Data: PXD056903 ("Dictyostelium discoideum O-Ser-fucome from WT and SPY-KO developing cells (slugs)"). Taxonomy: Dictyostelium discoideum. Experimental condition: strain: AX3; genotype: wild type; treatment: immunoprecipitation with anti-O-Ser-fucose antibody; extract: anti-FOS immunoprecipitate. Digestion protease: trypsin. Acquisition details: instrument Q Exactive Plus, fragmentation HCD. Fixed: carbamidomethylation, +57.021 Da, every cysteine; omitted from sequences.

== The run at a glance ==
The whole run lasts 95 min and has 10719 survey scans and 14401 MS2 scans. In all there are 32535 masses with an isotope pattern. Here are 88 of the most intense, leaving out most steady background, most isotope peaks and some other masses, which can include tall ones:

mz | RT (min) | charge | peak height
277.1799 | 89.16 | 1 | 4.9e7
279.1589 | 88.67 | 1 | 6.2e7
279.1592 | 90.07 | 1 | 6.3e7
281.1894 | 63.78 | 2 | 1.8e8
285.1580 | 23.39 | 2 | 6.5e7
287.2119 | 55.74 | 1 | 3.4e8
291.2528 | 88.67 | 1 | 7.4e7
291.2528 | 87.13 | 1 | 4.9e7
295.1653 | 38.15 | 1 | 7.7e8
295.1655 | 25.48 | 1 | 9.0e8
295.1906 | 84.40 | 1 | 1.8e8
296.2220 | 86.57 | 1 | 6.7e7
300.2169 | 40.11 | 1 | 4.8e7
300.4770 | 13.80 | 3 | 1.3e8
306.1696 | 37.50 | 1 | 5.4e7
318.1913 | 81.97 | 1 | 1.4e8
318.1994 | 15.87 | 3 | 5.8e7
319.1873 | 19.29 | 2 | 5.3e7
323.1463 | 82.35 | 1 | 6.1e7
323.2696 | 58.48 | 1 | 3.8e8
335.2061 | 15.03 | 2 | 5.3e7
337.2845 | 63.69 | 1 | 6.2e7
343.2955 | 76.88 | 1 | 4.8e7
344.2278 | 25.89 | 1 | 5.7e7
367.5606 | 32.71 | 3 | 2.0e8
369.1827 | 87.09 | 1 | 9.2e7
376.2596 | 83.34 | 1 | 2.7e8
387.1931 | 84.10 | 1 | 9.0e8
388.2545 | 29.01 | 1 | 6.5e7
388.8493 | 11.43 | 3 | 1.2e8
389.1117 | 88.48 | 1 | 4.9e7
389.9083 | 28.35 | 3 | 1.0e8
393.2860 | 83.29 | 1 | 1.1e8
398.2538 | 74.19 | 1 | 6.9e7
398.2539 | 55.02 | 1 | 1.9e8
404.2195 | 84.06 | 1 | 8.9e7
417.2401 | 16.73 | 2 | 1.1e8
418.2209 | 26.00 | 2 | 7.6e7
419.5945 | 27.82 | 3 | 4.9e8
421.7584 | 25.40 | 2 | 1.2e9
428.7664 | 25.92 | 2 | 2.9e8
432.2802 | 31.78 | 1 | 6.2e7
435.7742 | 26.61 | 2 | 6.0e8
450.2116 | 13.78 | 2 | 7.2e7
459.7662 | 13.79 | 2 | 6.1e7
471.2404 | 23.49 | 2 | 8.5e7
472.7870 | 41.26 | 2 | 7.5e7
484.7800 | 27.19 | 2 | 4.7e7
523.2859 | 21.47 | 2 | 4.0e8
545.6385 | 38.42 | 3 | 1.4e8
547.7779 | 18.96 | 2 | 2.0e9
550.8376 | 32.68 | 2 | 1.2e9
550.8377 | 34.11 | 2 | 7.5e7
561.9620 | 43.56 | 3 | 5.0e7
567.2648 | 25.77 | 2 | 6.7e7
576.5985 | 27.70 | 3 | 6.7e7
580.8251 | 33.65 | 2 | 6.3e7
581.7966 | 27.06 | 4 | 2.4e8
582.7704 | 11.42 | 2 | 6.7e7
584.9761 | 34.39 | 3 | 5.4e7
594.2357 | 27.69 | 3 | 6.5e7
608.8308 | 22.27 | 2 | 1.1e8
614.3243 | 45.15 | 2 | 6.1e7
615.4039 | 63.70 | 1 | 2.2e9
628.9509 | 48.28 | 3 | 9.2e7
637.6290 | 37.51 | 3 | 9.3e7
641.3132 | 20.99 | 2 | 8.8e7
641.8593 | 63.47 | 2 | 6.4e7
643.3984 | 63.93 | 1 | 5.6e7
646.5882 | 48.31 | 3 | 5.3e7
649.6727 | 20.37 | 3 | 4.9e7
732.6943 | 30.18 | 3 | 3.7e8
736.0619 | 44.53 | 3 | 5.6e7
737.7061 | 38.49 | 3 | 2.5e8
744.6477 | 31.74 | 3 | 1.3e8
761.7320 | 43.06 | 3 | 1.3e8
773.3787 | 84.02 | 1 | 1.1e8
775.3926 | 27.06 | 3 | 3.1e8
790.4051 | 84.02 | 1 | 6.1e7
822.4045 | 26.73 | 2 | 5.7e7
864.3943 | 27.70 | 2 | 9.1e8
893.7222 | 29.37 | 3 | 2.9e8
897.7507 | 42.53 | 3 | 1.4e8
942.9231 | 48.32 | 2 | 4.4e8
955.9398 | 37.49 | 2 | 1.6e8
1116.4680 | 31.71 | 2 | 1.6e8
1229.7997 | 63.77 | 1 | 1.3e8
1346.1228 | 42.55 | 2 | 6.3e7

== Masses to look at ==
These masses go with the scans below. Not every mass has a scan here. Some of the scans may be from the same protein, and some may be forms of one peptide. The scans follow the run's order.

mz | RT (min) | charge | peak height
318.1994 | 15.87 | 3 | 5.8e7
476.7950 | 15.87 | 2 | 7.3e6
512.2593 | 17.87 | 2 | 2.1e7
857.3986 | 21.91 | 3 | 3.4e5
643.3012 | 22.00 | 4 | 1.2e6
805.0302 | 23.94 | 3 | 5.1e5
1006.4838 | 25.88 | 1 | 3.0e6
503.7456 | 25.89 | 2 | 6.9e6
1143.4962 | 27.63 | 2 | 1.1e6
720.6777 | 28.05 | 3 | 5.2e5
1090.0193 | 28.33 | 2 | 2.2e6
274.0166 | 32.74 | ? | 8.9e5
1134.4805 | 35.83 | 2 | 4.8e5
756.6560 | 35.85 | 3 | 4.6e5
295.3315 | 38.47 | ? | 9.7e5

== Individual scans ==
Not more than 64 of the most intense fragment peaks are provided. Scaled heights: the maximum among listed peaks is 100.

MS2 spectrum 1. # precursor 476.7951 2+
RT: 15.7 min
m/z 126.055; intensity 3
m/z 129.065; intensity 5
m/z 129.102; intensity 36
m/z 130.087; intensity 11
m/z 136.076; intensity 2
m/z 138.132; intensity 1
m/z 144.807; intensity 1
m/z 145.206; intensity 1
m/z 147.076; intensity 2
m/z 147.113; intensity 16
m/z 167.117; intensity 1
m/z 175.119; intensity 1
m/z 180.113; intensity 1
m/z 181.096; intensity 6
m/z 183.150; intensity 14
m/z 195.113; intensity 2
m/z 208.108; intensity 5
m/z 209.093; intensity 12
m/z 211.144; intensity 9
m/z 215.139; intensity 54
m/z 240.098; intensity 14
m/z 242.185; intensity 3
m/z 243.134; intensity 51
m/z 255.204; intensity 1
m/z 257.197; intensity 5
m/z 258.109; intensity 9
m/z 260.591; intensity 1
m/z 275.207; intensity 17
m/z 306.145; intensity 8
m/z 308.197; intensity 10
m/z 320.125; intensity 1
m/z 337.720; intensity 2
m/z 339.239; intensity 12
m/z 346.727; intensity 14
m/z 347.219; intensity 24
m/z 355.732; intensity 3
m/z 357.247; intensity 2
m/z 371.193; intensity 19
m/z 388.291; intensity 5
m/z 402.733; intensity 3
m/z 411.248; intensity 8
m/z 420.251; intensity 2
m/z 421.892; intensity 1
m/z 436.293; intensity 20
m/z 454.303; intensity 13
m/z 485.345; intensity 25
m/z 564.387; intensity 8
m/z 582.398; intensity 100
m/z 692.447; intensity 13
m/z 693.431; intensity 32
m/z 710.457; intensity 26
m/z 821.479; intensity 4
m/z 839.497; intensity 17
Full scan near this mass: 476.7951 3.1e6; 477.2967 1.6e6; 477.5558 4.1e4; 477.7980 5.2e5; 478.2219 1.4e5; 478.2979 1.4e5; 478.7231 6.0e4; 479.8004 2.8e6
Annotation:
147.113,y1
275.207,y2
388.291,y3
485.345,y4
582.398,y5
710.457,y6
355.732,y6(2+)
839.497,y7
420.251,y7(2+)
243.134,b2
371.193,b3
129.102,y1-H2O
130.087,y1-NH3
257.197,y2-H2O
693.431,y6-NH3
347.219,y6-NH3(2+)
411.248,y7-H2O(2+)
215.139,a2
167.117,internal PP-CO
183.150,internal PL-CO
195.113,internal PP
211.144,internal PL
240.098,internal EQ-H2O
242.185,internal LK
258.109,internal EQ
308.197,internal PPL
339.239,internal PLK
436.293,internal PPLK
Matches:
1. IEQPPLKK (prob. 99%)

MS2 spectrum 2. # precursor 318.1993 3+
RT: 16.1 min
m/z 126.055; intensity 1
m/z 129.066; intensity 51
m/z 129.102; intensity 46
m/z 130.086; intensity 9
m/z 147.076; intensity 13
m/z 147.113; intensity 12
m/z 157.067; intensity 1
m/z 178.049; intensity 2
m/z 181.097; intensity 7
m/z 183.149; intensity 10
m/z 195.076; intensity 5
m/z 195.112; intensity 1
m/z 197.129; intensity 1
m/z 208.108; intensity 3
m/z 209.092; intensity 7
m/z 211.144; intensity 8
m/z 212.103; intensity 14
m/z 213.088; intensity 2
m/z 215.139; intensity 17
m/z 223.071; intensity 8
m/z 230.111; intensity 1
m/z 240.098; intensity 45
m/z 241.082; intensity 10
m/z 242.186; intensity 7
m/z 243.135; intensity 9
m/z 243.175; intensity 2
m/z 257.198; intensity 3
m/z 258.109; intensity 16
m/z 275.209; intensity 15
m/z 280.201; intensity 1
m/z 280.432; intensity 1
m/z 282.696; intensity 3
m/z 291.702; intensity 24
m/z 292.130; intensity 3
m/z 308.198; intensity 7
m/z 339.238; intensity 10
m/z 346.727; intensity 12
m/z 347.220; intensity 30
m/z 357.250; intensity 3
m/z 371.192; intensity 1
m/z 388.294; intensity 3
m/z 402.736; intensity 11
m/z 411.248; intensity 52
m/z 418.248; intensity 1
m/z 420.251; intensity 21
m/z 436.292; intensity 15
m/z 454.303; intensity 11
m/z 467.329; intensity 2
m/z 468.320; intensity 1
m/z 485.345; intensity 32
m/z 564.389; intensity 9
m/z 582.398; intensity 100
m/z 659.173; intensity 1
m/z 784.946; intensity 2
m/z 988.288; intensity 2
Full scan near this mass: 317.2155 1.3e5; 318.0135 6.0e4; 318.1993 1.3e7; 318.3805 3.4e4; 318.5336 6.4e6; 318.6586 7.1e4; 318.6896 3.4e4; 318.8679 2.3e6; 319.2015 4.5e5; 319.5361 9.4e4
The same neutral mass as scan 1, in a different charge state and at about the same time. Recurring here: that scan's b2, b3, y1, y2, y3, y4, y5 and y7(2+).
Annotation:
147.113,y1
275.209,y2
388.294,y3
485.345,y4
243.175,y4(2+)
582.398,y5
291.702,y5(2+)
420.251,y7(2+)
243.135,b2
371.192,b3
129.102,y1-H2O
130.086,y1-NH3
257.198,y2-H2O
468.320,y4-NH3
347.220,y6-NH3(2+)
411.248,y7-H2O(2+)
215.139,a2
183.149,internal PL-CO
195.112,internal PP
211.144,internal PL
240.098,internal EQ-H2O
242.186,internal LK
258.109,internal EQ
308.198,internal PPL
339.238,internal PLK
436.292,internal PPLK
Matches:
1. IEQPPLKK (prob. 99%)

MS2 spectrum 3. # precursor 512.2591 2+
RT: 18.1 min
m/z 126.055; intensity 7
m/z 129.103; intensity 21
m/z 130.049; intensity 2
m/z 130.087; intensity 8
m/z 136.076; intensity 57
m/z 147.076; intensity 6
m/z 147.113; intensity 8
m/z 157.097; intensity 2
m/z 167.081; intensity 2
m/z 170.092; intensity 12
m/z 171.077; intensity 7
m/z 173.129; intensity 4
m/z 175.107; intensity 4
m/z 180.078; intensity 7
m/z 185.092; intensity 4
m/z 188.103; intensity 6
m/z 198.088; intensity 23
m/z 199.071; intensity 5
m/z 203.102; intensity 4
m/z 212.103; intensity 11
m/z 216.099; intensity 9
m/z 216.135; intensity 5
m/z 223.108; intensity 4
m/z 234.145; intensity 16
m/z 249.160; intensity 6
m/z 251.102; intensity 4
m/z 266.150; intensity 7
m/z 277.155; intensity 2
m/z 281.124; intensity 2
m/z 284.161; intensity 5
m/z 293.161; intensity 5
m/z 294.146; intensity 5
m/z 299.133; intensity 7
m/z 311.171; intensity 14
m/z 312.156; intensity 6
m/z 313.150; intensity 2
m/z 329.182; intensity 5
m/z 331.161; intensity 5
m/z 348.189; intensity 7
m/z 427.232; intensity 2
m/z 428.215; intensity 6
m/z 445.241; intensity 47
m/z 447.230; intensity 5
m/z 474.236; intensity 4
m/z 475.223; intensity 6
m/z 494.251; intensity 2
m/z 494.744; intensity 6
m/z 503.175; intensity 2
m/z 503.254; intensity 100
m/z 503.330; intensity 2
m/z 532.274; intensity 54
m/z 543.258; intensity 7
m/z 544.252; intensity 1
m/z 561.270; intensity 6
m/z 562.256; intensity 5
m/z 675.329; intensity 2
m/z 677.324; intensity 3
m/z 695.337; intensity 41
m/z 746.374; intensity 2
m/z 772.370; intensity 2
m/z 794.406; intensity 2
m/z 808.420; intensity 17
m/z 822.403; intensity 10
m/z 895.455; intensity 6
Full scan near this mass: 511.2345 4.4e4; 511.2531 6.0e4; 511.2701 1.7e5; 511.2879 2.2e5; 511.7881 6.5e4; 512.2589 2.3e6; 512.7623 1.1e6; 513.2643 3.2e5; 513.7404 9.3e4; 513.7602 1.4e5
Annotation:
147.113,y1
234.145,y2
348.189,y3
445.241,y4
532.274,y5
695.337,y6
808.420,y7
895.455,y8
216.099,b2
329.182,b3
129.103,y1-H2O
130.087,y1-NH3
216.135,y2-H2O
331.161,y3-NH3
427.232,y4-H2O
428.215,y4-NH3
677.324,y6-H2O
198.088,b2-H2O
199.071,b2-NH3
311.171,b3-H2O
312.156,b3-NH3
474.236,b4-H2O
475.223,b4-NH3
561.270,b5-H2O
562.256,b5-NH3
772.370,b7-H2O
188.103,a2
503.254,precursor-H2O(2+)
157.097,internal SP-CO
167.081,internal SP-H2O
185.092,internal SP
212.103,internal PN
223.108,internal YS-CO
249.160,internal IY-CO
251.102,internal YS
277.155,internal IY
281.124,internal SPN-H2O
299.133,internal SPN
136.076,immonium Y
Matches:
1. QSIYSPNSK (prob. 99%)

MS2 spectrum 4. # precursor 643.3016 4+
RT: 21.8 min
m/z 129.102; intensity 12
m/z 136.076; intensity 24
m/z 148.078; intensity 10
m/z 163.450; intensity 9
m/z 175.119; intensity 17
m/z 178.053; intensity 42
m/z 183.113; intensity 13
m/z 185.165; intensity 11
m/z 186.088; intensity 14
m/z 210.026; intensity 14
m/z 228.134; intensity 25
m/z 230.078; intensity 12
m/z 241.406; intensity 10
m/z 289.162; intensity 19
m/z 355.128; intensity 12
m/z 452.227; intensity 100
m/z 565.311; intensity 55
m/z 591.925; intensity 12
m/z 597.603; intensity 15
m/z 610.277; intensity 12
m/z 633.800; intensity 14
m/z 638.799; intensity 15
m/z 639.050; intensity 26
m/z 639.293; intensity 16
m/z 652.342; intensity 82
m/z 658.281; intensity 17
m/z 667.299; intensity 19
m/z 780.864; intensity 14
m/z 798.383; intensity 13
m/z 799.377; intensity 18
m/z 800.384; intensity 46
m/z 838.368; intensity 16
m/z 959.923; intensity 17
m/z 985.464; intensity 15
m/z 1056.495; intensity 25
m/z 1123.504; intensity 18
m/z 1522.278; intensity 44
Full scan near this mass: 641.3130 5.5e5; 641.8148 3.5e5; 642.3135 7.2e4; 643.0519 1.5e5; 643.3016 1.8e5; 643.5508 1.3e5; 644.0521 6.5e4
Annotation:
175.119,y1
289.162,y2
452.227,y3
565.311,y4
652.342,y5
610.277,b10(2+)
667.299,b11(2+)
780.864,b13(2+)
838.368,b14(2+)
638.799,precursor-NH3(4+)
228.134,internal NI
230.078,internal DN
136.076,immonium Y
639.050,precursor-NH3(4+) 13C
Matches:
1. RKQFDDNNNSNINDNQSIYNR as its M+1 isotope (prob. 98%)

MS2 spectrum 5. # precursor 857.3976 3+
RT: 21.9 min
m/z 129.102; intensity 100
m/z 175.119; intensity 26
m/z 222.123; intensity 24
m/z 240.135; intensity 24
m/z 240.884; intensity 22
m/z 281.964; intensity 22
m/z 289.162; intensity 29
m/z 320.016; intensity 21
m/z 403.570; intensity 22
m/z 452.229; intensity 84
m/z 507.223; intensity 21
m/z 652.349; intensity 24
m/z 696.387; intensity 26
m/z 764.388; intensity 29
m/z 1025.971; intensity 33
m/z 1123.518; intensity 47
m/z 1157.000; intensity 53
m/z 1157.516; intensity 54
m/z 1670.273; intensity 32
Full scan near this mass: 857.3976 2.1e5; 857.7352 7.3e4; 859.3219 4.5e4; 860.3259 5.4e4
Annotation:
175.119,y1
289.162,y2
452.229,y3
652.349,y5
1123.518,y9
Matches:
1. RKQFDDNNNSNINDNQSIYNR as its M+1 isotope (prob. 90%)

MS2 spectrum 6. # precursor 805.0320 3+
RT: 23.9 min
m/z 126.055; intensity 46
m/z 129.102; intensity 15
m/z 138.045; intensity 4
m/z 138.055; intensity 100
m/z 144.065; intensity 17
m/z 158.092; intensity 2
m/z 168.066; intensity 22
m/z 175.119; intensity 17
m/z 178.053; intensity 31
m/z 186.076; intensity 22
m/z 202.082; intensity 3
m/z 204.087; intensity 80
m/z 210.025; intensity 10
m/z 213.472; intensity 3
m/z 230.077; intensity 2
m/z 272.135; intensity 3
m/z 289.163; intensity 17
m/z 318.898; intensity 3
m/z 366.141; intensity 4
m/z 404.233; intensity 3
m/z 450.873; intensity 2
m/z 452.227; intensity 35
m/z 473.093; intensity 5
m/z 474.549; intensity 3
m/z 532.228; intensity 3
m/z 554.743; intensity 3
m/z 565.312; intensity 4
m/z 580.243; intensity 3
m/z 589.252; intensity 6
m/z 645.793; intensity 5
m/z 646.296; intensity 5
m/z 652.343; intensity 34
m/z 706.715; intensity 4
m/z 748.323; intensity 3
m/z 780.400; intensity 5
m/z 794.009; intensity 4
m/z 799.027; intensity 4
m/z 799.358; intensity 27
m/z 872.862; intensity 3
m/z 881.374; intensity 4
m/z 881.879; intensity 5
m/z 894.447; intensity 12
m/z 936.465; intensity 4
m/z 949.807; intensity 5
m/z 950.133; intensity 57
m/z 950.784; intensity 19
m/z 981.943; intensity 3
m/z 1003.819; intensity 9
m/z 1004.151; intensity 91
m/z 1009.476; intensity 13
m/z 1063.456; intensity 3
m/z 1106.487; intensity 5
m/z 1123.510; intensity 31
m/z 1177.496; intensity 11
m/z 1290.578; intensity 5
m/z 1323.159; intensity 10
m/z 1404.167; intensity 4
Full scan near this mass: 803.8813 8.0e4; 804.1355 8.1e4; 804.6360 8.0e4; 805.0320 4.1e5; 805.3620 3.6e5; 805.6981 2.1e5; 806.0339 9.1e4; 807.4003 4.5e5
Annotation:
175.119,y1
289.163,y2
452.227,y3
565.312,y4
652.343,y5
780.400,y6
894.447,y7
1009.476,y8
1123.510,y9
404.233,b3
748.323,b6
1063.456,b9
532.228,b9(2+)
1177.496,b10
589.252,b10(2+)
1290.578,b11
645.793,b11(2+)
881.374,b15(2+)
158.092,y1-NH3
272.135,y2-NH3
1106.487,y9-NH3
881.879,y15-NH3(2+)
580.243,b10-H2O(2+)
872.862,b15-NH3(2+)
799.027,precursor-H2O(3+)
799.358,precursor-NH3(3+)
646.296,b11(2+) 13C
Matches:
1. KQFDDNNNSNINDNQSIYNR (prob. 99%)

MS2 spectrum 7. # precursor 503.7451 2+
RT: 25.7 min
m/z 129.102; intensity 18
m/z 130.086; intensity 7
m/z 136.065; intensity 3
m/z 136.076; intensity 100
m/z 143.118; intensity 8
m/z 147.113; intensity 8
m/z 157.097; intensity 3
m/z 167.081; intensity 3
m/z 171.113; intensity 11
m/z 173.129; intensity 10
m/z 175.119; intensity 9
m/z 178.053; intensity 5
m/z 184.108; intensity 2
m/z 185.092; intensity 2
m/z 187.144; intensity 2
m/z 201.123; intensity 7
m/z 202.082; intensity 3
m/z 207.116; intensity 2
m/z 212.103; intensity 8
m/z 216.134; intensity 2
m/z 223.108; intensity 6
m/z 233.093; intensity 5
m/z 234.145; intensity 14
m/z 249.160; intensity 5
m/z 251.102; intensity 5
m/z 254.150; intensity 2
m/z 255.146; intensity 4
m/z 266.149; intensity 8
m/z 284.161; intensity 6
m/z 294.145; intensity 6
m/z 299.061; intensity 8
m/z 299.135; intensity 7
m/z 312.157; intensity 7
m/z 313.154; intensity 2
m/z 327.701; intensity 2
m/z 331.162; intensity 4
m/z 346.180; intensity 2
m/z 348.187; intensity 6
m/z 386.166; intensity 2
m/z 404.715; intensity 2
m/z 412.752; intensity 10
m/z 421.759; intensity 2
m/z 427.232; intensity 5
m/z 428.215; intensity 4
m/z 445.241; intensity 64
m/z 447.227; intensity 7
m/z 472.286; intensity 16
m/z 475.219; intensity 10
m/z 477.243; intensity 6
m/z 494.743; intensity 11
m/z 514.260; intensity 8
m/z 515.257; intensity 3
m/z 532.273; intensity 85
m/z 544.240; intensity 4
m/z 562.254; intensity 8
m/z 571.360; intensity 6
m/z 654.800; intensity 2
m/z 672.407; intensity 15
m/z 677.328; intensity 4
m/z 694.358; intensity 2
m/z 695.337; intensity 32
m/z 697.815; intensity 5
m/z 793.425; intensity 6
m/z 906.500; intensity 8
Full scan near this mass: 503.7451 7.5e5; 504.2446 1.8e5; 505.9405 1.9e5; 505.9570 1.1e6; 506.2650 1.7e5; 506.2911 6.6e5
Relative to scan 3, this peptide measures about 17.03 Da lighter. Recurring here: that scan's y1, y2, y3, y4, y5 and y6. Moved by the same mass: scan 3's b3 to 312.157.
Annotation:
147.113,y1
234.145,y2
348.187,y3
445.241,y4
532.273,y5
695.337,y6
404.715,y7(2+)
312.157,b3
475.219,b4
562.254,b5
129.102,y1-H2O
130.086,y1-NH3
216.134,y2-H2O
331.162,y3-NH3
427.232,y4-H2O
428.215,y4-NH3
514.260,y5-H2O
677.328,y6-H2O
294.145,b3-H2O
544.240,b5-H2O
284.161,a3
447.227,a4
494.743,precursor-H2O(2+)
157.097,internal SP-CO
167.081,internal SP-H2O
173.129,internal SI-CO
184.108,internal PN-CO
185.092,internal SP
201.123,internal SI
202.082,internal NS
212.103,internal PN
223.108,internal YS-CO
233.093,internal YS-H2O
251.102,internal YS
299.135,internal SPN
386.166,internal SPNS
136.076,immonium Y
Matches:
1. (-17.03)-QSIYSPNSK (prob. 99%)

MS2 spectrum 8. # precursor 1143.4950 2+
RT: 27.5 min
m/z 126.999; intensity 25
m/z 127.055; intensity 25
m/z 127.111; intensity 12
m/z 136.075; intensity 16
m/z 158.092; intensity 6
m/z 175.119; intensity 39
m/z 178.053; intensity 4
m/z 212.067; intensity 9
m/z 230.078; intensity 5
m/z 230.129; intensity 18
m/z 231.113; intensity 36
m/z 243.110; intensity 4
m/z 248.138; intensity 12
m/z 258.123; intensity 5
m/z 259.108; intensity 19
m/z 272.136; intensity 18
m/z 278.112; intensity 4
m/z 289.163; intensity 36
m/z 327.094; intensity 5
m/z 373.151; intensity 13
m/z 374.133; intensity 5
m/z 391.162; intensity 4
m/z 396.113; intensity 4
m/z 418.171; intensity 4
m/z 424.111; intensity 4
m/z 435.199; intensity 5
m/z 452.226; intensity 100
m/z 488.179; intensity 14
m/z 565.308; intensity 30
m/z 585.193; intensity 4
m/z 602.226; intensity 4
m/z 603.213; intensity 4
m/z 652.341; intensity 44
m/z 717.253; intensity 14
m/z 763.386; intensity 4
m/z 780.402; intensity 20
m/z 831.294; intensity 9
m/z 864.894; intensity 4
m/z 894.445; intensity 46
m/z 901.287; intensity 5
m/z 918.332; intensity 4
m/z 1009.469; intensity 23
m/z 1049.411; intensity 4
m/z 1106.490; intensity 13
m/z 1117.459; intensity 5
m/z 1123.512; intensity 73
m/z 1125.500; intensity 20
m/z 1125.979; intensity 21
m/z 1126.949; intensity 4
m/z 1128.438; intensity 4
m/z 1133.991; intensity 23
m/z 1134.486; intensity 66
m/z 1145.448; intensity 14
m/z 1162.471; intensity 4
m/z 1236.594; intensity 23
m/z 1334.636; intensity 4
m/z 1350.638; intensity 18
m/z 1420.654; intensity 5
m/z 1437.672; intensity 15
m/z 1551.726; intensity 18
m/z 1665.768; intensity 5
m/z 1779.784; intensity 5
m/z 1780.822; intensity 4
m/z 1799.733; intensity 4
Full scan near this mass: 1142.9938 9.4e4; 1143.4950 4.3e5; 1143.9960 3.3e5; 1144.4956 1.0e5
Annotation:
175.119,y1
289.163,y2
452.226,y3
565.308,y4
652.341,y5
780.402,y6
894.445,y7
1009.469,y8
1123.512,y9
1236.594,y10
1350.638,y11
1437.672,y12
1551.726,y13
1665.768,y14
1779.784,y15
391.162,b3
1162.471,b10
158.092,y1-NH3
272.136,y2-NH3
435.199,y3-NH3
1106.490,y9-NH3
1420.654,y12-NH3
258.123,b2-H2O
259.108,b2-NH3
373.151,b3-H2O
374.133,b3-NH3
488.179,b4-H2O
602.226,b5-H2O
603.213,b5-NH3
717.253,b6-NH3
831.294,b7-NH3
918.332,b8-NH3
1145.448,b10-NH3
248.138,a2
1133.991,precursor-H2O(2+)
1134.486,precursor-NH3(2+)
230.078,internal DN
243.110,internal NQ
278.112,internal YN
136.075,immonium Y
Matches:
1. QFDDNNNSNINDNQSIYNR as its M+1 isotope (prob. 99%)

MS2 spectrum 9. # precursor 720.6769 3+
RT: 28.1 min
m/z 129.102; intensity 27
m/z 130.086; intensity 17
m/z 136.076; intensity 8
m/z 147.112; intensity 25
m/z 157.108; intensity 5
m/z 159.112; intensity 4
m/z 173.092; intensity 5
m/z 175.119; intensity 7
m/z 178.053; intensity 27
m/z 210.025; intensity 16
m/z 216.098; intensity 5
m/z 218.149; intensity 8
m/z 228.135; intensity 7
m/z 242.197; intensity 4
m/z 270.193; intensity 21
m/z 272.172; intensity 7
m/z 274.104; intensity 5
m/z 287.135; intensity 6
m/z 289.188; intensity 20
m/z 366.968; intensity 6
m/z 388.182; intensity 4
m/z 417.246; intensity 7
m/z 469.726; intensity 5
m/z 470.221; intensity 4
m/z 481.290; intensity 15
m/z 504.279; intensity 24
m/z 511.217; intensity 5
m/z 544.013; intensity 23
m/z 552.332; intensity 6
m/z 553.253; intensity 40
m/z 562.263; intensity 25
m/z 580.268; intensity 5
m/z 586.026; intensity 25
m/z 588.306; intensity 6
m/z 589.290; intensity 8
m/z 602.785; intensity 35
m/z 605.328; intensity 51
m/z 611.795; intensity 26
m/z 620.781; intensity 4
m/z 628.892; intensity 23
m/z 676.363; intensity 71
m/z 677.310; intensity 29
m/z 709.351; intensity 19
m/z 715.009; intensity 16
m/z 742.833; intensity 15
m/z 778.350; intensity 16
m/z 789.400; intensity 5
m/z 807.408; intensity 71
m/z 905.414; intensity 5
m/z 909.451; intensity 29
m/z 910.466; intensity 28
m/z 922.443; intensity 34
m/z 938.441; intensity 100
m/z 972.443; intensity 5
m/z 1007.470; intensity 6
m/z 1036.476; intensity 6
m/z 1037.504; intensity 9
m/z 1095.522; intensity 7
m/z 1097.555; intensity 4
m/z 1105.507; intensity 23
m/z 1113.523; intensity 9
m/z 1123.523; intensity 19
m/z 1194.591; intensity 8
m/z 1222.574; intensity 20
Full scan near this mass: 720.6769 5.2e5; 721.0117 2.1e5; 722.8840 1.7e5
Annotation:
147.112,y1
218.149,y2
289.188,y3
417.246,y4
504.279,y5
605.328,y6
676.363,y7
807.408,y8
938.441,y9
469.726,y9(2+)
1037.504,y10
270.193,b2
481.290,b4
552.332,b5
922.443,b9
1036.476,b10
1123.523,b11
562.263,b11(2+)
1222.574,b12
611.795,b12(2+)
677.310,b13(2+)
742.833,b14(2+)
778.350,b15(2+)
1007.470,b20(2+)
129.102,y1-H2O
130.086,y1-NH3
588.306,y6-NH3
789.400,y8-H2O
175.119,b3-H2O(2+)
905.414,b9-NH3
1105.507,b11-H2O
553.253,b11-H2O(2+)
602.785,b12-H2O(2+)
242.197,a2
1095.522,a11
1194.591,a12
715.009,precursor-NH3(3+)
173.092,internal AT
216.098,internal SQ
274.104,internal DGT
287.135,internal SQA
388.182,internal ATSQ
Matches:
1. RLPNADGTD(-18.01)NSVMMATSQAAK (prob. 60%)
2. RLPNAD(-18.01)GTDNSVMMATSQAAK (prob. 25%)

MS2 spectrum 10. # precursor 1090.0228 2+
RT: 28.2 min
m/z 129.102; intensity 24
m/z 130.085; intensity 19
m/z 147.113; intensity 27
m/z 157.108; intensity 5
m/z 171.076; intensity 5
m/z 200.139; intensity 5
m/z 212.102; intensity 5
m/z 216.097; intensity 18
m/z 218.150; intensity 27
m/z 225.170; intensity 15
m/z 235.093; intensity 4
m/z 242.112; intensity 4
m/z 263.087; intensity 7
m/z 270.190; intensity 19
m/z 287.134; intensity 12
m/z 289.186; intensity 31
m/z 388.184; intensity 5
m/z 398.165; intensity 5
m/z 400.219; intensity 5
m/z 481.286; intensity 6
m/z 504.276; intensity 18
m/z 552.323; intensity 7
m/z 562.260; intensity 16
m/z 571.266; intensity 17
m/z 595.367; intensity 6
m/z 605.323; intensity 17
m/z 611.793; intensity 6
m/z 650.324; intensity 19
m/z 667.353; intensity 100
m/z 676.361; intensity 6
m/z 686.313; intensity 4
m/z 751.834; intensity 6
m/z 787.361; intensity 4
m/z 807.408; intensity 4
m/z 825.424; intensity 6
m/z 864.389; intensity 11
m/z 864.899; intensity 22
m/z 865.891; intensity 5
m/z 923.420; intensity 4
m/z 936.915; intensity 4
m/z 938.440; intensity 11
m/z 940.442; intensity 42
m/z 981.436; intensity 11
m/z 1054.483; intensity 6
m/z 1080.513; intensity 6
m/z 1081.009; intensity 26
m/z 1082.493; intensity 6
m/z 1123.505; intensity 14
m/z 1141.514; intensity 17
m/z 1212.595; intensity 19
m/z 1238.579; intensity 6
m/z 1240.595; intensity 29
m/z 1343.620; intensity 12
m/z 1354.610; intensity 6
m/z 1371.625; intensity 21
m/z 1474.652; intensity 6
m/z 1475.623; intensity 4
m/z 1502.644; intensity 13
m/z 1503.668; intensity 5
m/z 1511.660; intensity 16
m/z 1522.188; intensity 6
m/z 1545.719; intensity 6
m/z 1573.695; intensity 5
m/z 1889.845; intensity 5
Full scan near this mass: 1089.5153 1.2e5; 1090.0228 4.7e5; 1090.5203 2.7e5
Annotation:
147.113,y1
218.150,y2
289.186,y3
504.276,y5
605.323,y6
676.361,y7
807.408,y8
938.440,y9
1238.579,y12
1511.660,y15
270.190,b2
481.286,b4
552.323,b5
667.353,b6
825.424,b8
940.442,b9
1054.483,b10
1141.514,b11
571.266,b11(2+)
1240.595,b12
1371.625,b13
686.313,b13(2+)
1502.644,b14
751.834,b14(2+)
1573.695,b15
787.361,b15(2+)
1889.845,b18
129.102,y1-H2O
130.085,y1-NH3
200.139,y2-H2O
400.219,y4-NH3
650.324,b6-NH3
923.420,b9-NH3
1123.505,b11-H2O
562.260,b11-H2O(2+)
611.793,b12-H2O(2+)
1354.610,b13-NH3
936.915,b18-NH3(2+)
1212.595,a12
1545.719,a15
1080.513,precursor-H2O(2+)
1081.009,precursor-NH3(2+)
212.102,internal PN
216.097,internal SQ
235.093,internal MM-CO
263.087,internal MM
287.134,internal SQA
388.184,internal ATSQ
398.165,internal PNAD
Matches:
1. RLPNADGTDNSVMMATSQAAK as its M+1 isotope (prob. 99%)

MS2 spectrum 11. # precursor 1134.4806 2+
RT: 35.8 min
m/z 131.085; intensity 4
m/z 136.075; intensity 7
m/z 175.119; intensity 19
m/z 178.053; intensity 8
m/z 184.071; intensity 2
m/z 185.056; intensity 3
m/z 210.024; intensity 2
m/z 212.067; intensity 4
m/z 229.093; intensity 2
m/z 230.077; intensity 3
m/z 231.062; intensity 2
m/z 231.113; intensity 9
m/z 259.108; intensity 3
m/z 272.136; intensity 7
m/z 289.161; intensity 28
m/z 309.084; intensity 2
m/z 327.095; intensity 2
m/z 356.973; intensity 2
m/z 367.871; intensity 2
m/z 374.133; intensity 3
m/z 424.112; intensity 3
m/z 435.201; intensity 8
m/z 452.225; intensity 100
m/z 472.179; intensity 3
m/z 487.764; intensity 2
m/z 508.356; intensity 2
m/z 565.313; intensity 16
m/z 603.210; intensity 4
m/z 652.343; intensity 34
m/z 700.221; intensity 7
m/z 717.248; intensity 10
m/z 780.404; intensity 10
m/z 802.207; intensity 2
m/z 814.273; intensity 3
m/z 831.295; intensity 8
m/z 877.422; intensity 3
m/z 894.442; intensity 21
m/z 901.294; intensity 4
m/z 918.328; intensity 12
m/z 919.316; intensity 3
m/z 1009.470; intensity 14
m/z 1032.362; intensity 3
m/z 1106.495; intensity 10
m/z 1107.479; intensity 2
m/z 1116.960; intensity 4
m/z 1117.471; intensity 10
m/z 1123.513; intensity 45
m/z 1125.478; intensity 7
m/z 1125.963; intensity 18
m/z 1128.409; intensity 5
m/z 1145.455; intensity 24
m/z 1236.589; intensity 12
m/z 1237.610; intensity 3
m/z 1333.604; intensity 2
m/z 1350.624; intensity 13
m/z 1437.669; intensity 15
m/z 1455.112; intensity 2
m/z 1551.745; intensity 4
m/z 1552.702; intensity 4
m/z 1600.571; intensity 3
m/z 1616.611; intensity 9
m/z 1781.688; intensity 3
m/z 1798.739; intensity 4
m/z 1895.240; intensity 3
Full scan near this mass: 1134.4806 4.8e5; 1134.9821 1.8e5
Relative to scan 6, the neutral mass is about 145.13 Da lighter. The peaks in common include that scan's y2, y3, y4, y5, y6, y7, y8 and y9. Shifted by that mass: scan 6's b3 to 259.108 (b2 here), b6 to 603.210 (b5 here), b9 to 918.328 (b8 here), b10 to 1032.362 (b9 here), b11 to 1145.455 (b10 here).
Annotation:
175.119,y1
289.161,y2
452.225,y3
565.313,y4
652.343,y5
780.404,y6
894.442,y7
1009.470,y8
1123.513,y9
1236.589,y10
1350.624,y11
1437.669,y12
1551.745,y13
259.108,b2
374.133,b3
603.210,b5
717.248,b6
831.295,b7
918.328,b8
1032.362,b9
1145.455,b10
1616.611,b14
272.136,y2-NH3
435.201,y3-NH3
877.422,y7-NH3
1106.495,y9-NH3
1333.604,y11-NH3
700.221,b6-NH3
814.273,b7-NH3
901.294,b8-NH3
1128.409,b10-NH3
1798.739,b16-H2O
231.113,a2
1125.478,precursor-H2O(2+)
1125.963,precursor-NH3(2+)
229.093,internal NN
230.077,internal DN
231.062,internal DD
472.179,internal NDNQ
136.075,immonium Y
Matches:
1. (-17.03)-QFDDNNNSNINDNQSIYNR (prob. 99%)

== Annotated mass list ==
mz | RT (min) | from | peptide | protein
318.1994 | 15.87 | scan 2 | IEQPPLKK | DDB_G0274915
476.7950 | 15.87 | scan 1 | IEQPPLKK | DDB_G0274915
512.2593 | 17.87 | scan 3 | QSIYSPNSK | DDB_G0274915
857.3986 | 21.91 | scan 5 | RKQFDDNNNSNINDNQSIYNR as its M+1 isotope | DDB_G0274915
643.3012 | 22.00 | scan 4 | RKQFDDNNNSNINDNQSIYNR as its M+1 isotope | DDB_G0274915
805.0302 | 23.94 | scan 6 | KQFDDNNNSNINDNQSIYNR | DDB_G0274915
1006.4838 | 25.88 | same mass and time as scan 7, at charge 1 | (-17.03)-QSIYSPNSK | DDB_G0274915
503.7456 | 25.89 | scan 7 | (-17.03)-QSIYSPNSK | DDB_G0274915
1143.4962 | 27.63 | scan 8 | QFDDNNNSNINDNQSIYNR as its M+1 isotope | DDB_G0274915
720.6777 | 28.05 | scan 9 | RLPNADGTD(-18.01)NSVMMATSQAAK (site uncertain) | DDB_G0274915
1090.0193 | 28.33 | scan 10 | RLPNADGTDNSVMMATSQAAK as its M+1 isotope | DDB_G0274915
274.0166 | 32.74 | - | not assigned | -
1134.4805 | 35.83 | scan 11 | (-17.03)-QFDDNNNSNINDNQSIYNR | DDB_G0274915
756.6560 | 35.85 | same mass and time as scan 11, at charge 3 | (-17.03)-QFDDNNNSNINDNQSIYNR | DDB_G0274915
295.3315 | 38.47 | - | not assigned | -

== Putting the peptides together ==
- Scans 1, 2, 3, 4, 5, 6, 7, 8, 9, 10 and 11: 6 peptides of Nuclear pore complex protein DDB_G0274915 (DDB_G0274915, Q555D2). These scans cover residues 324-382 of its 1839 residues.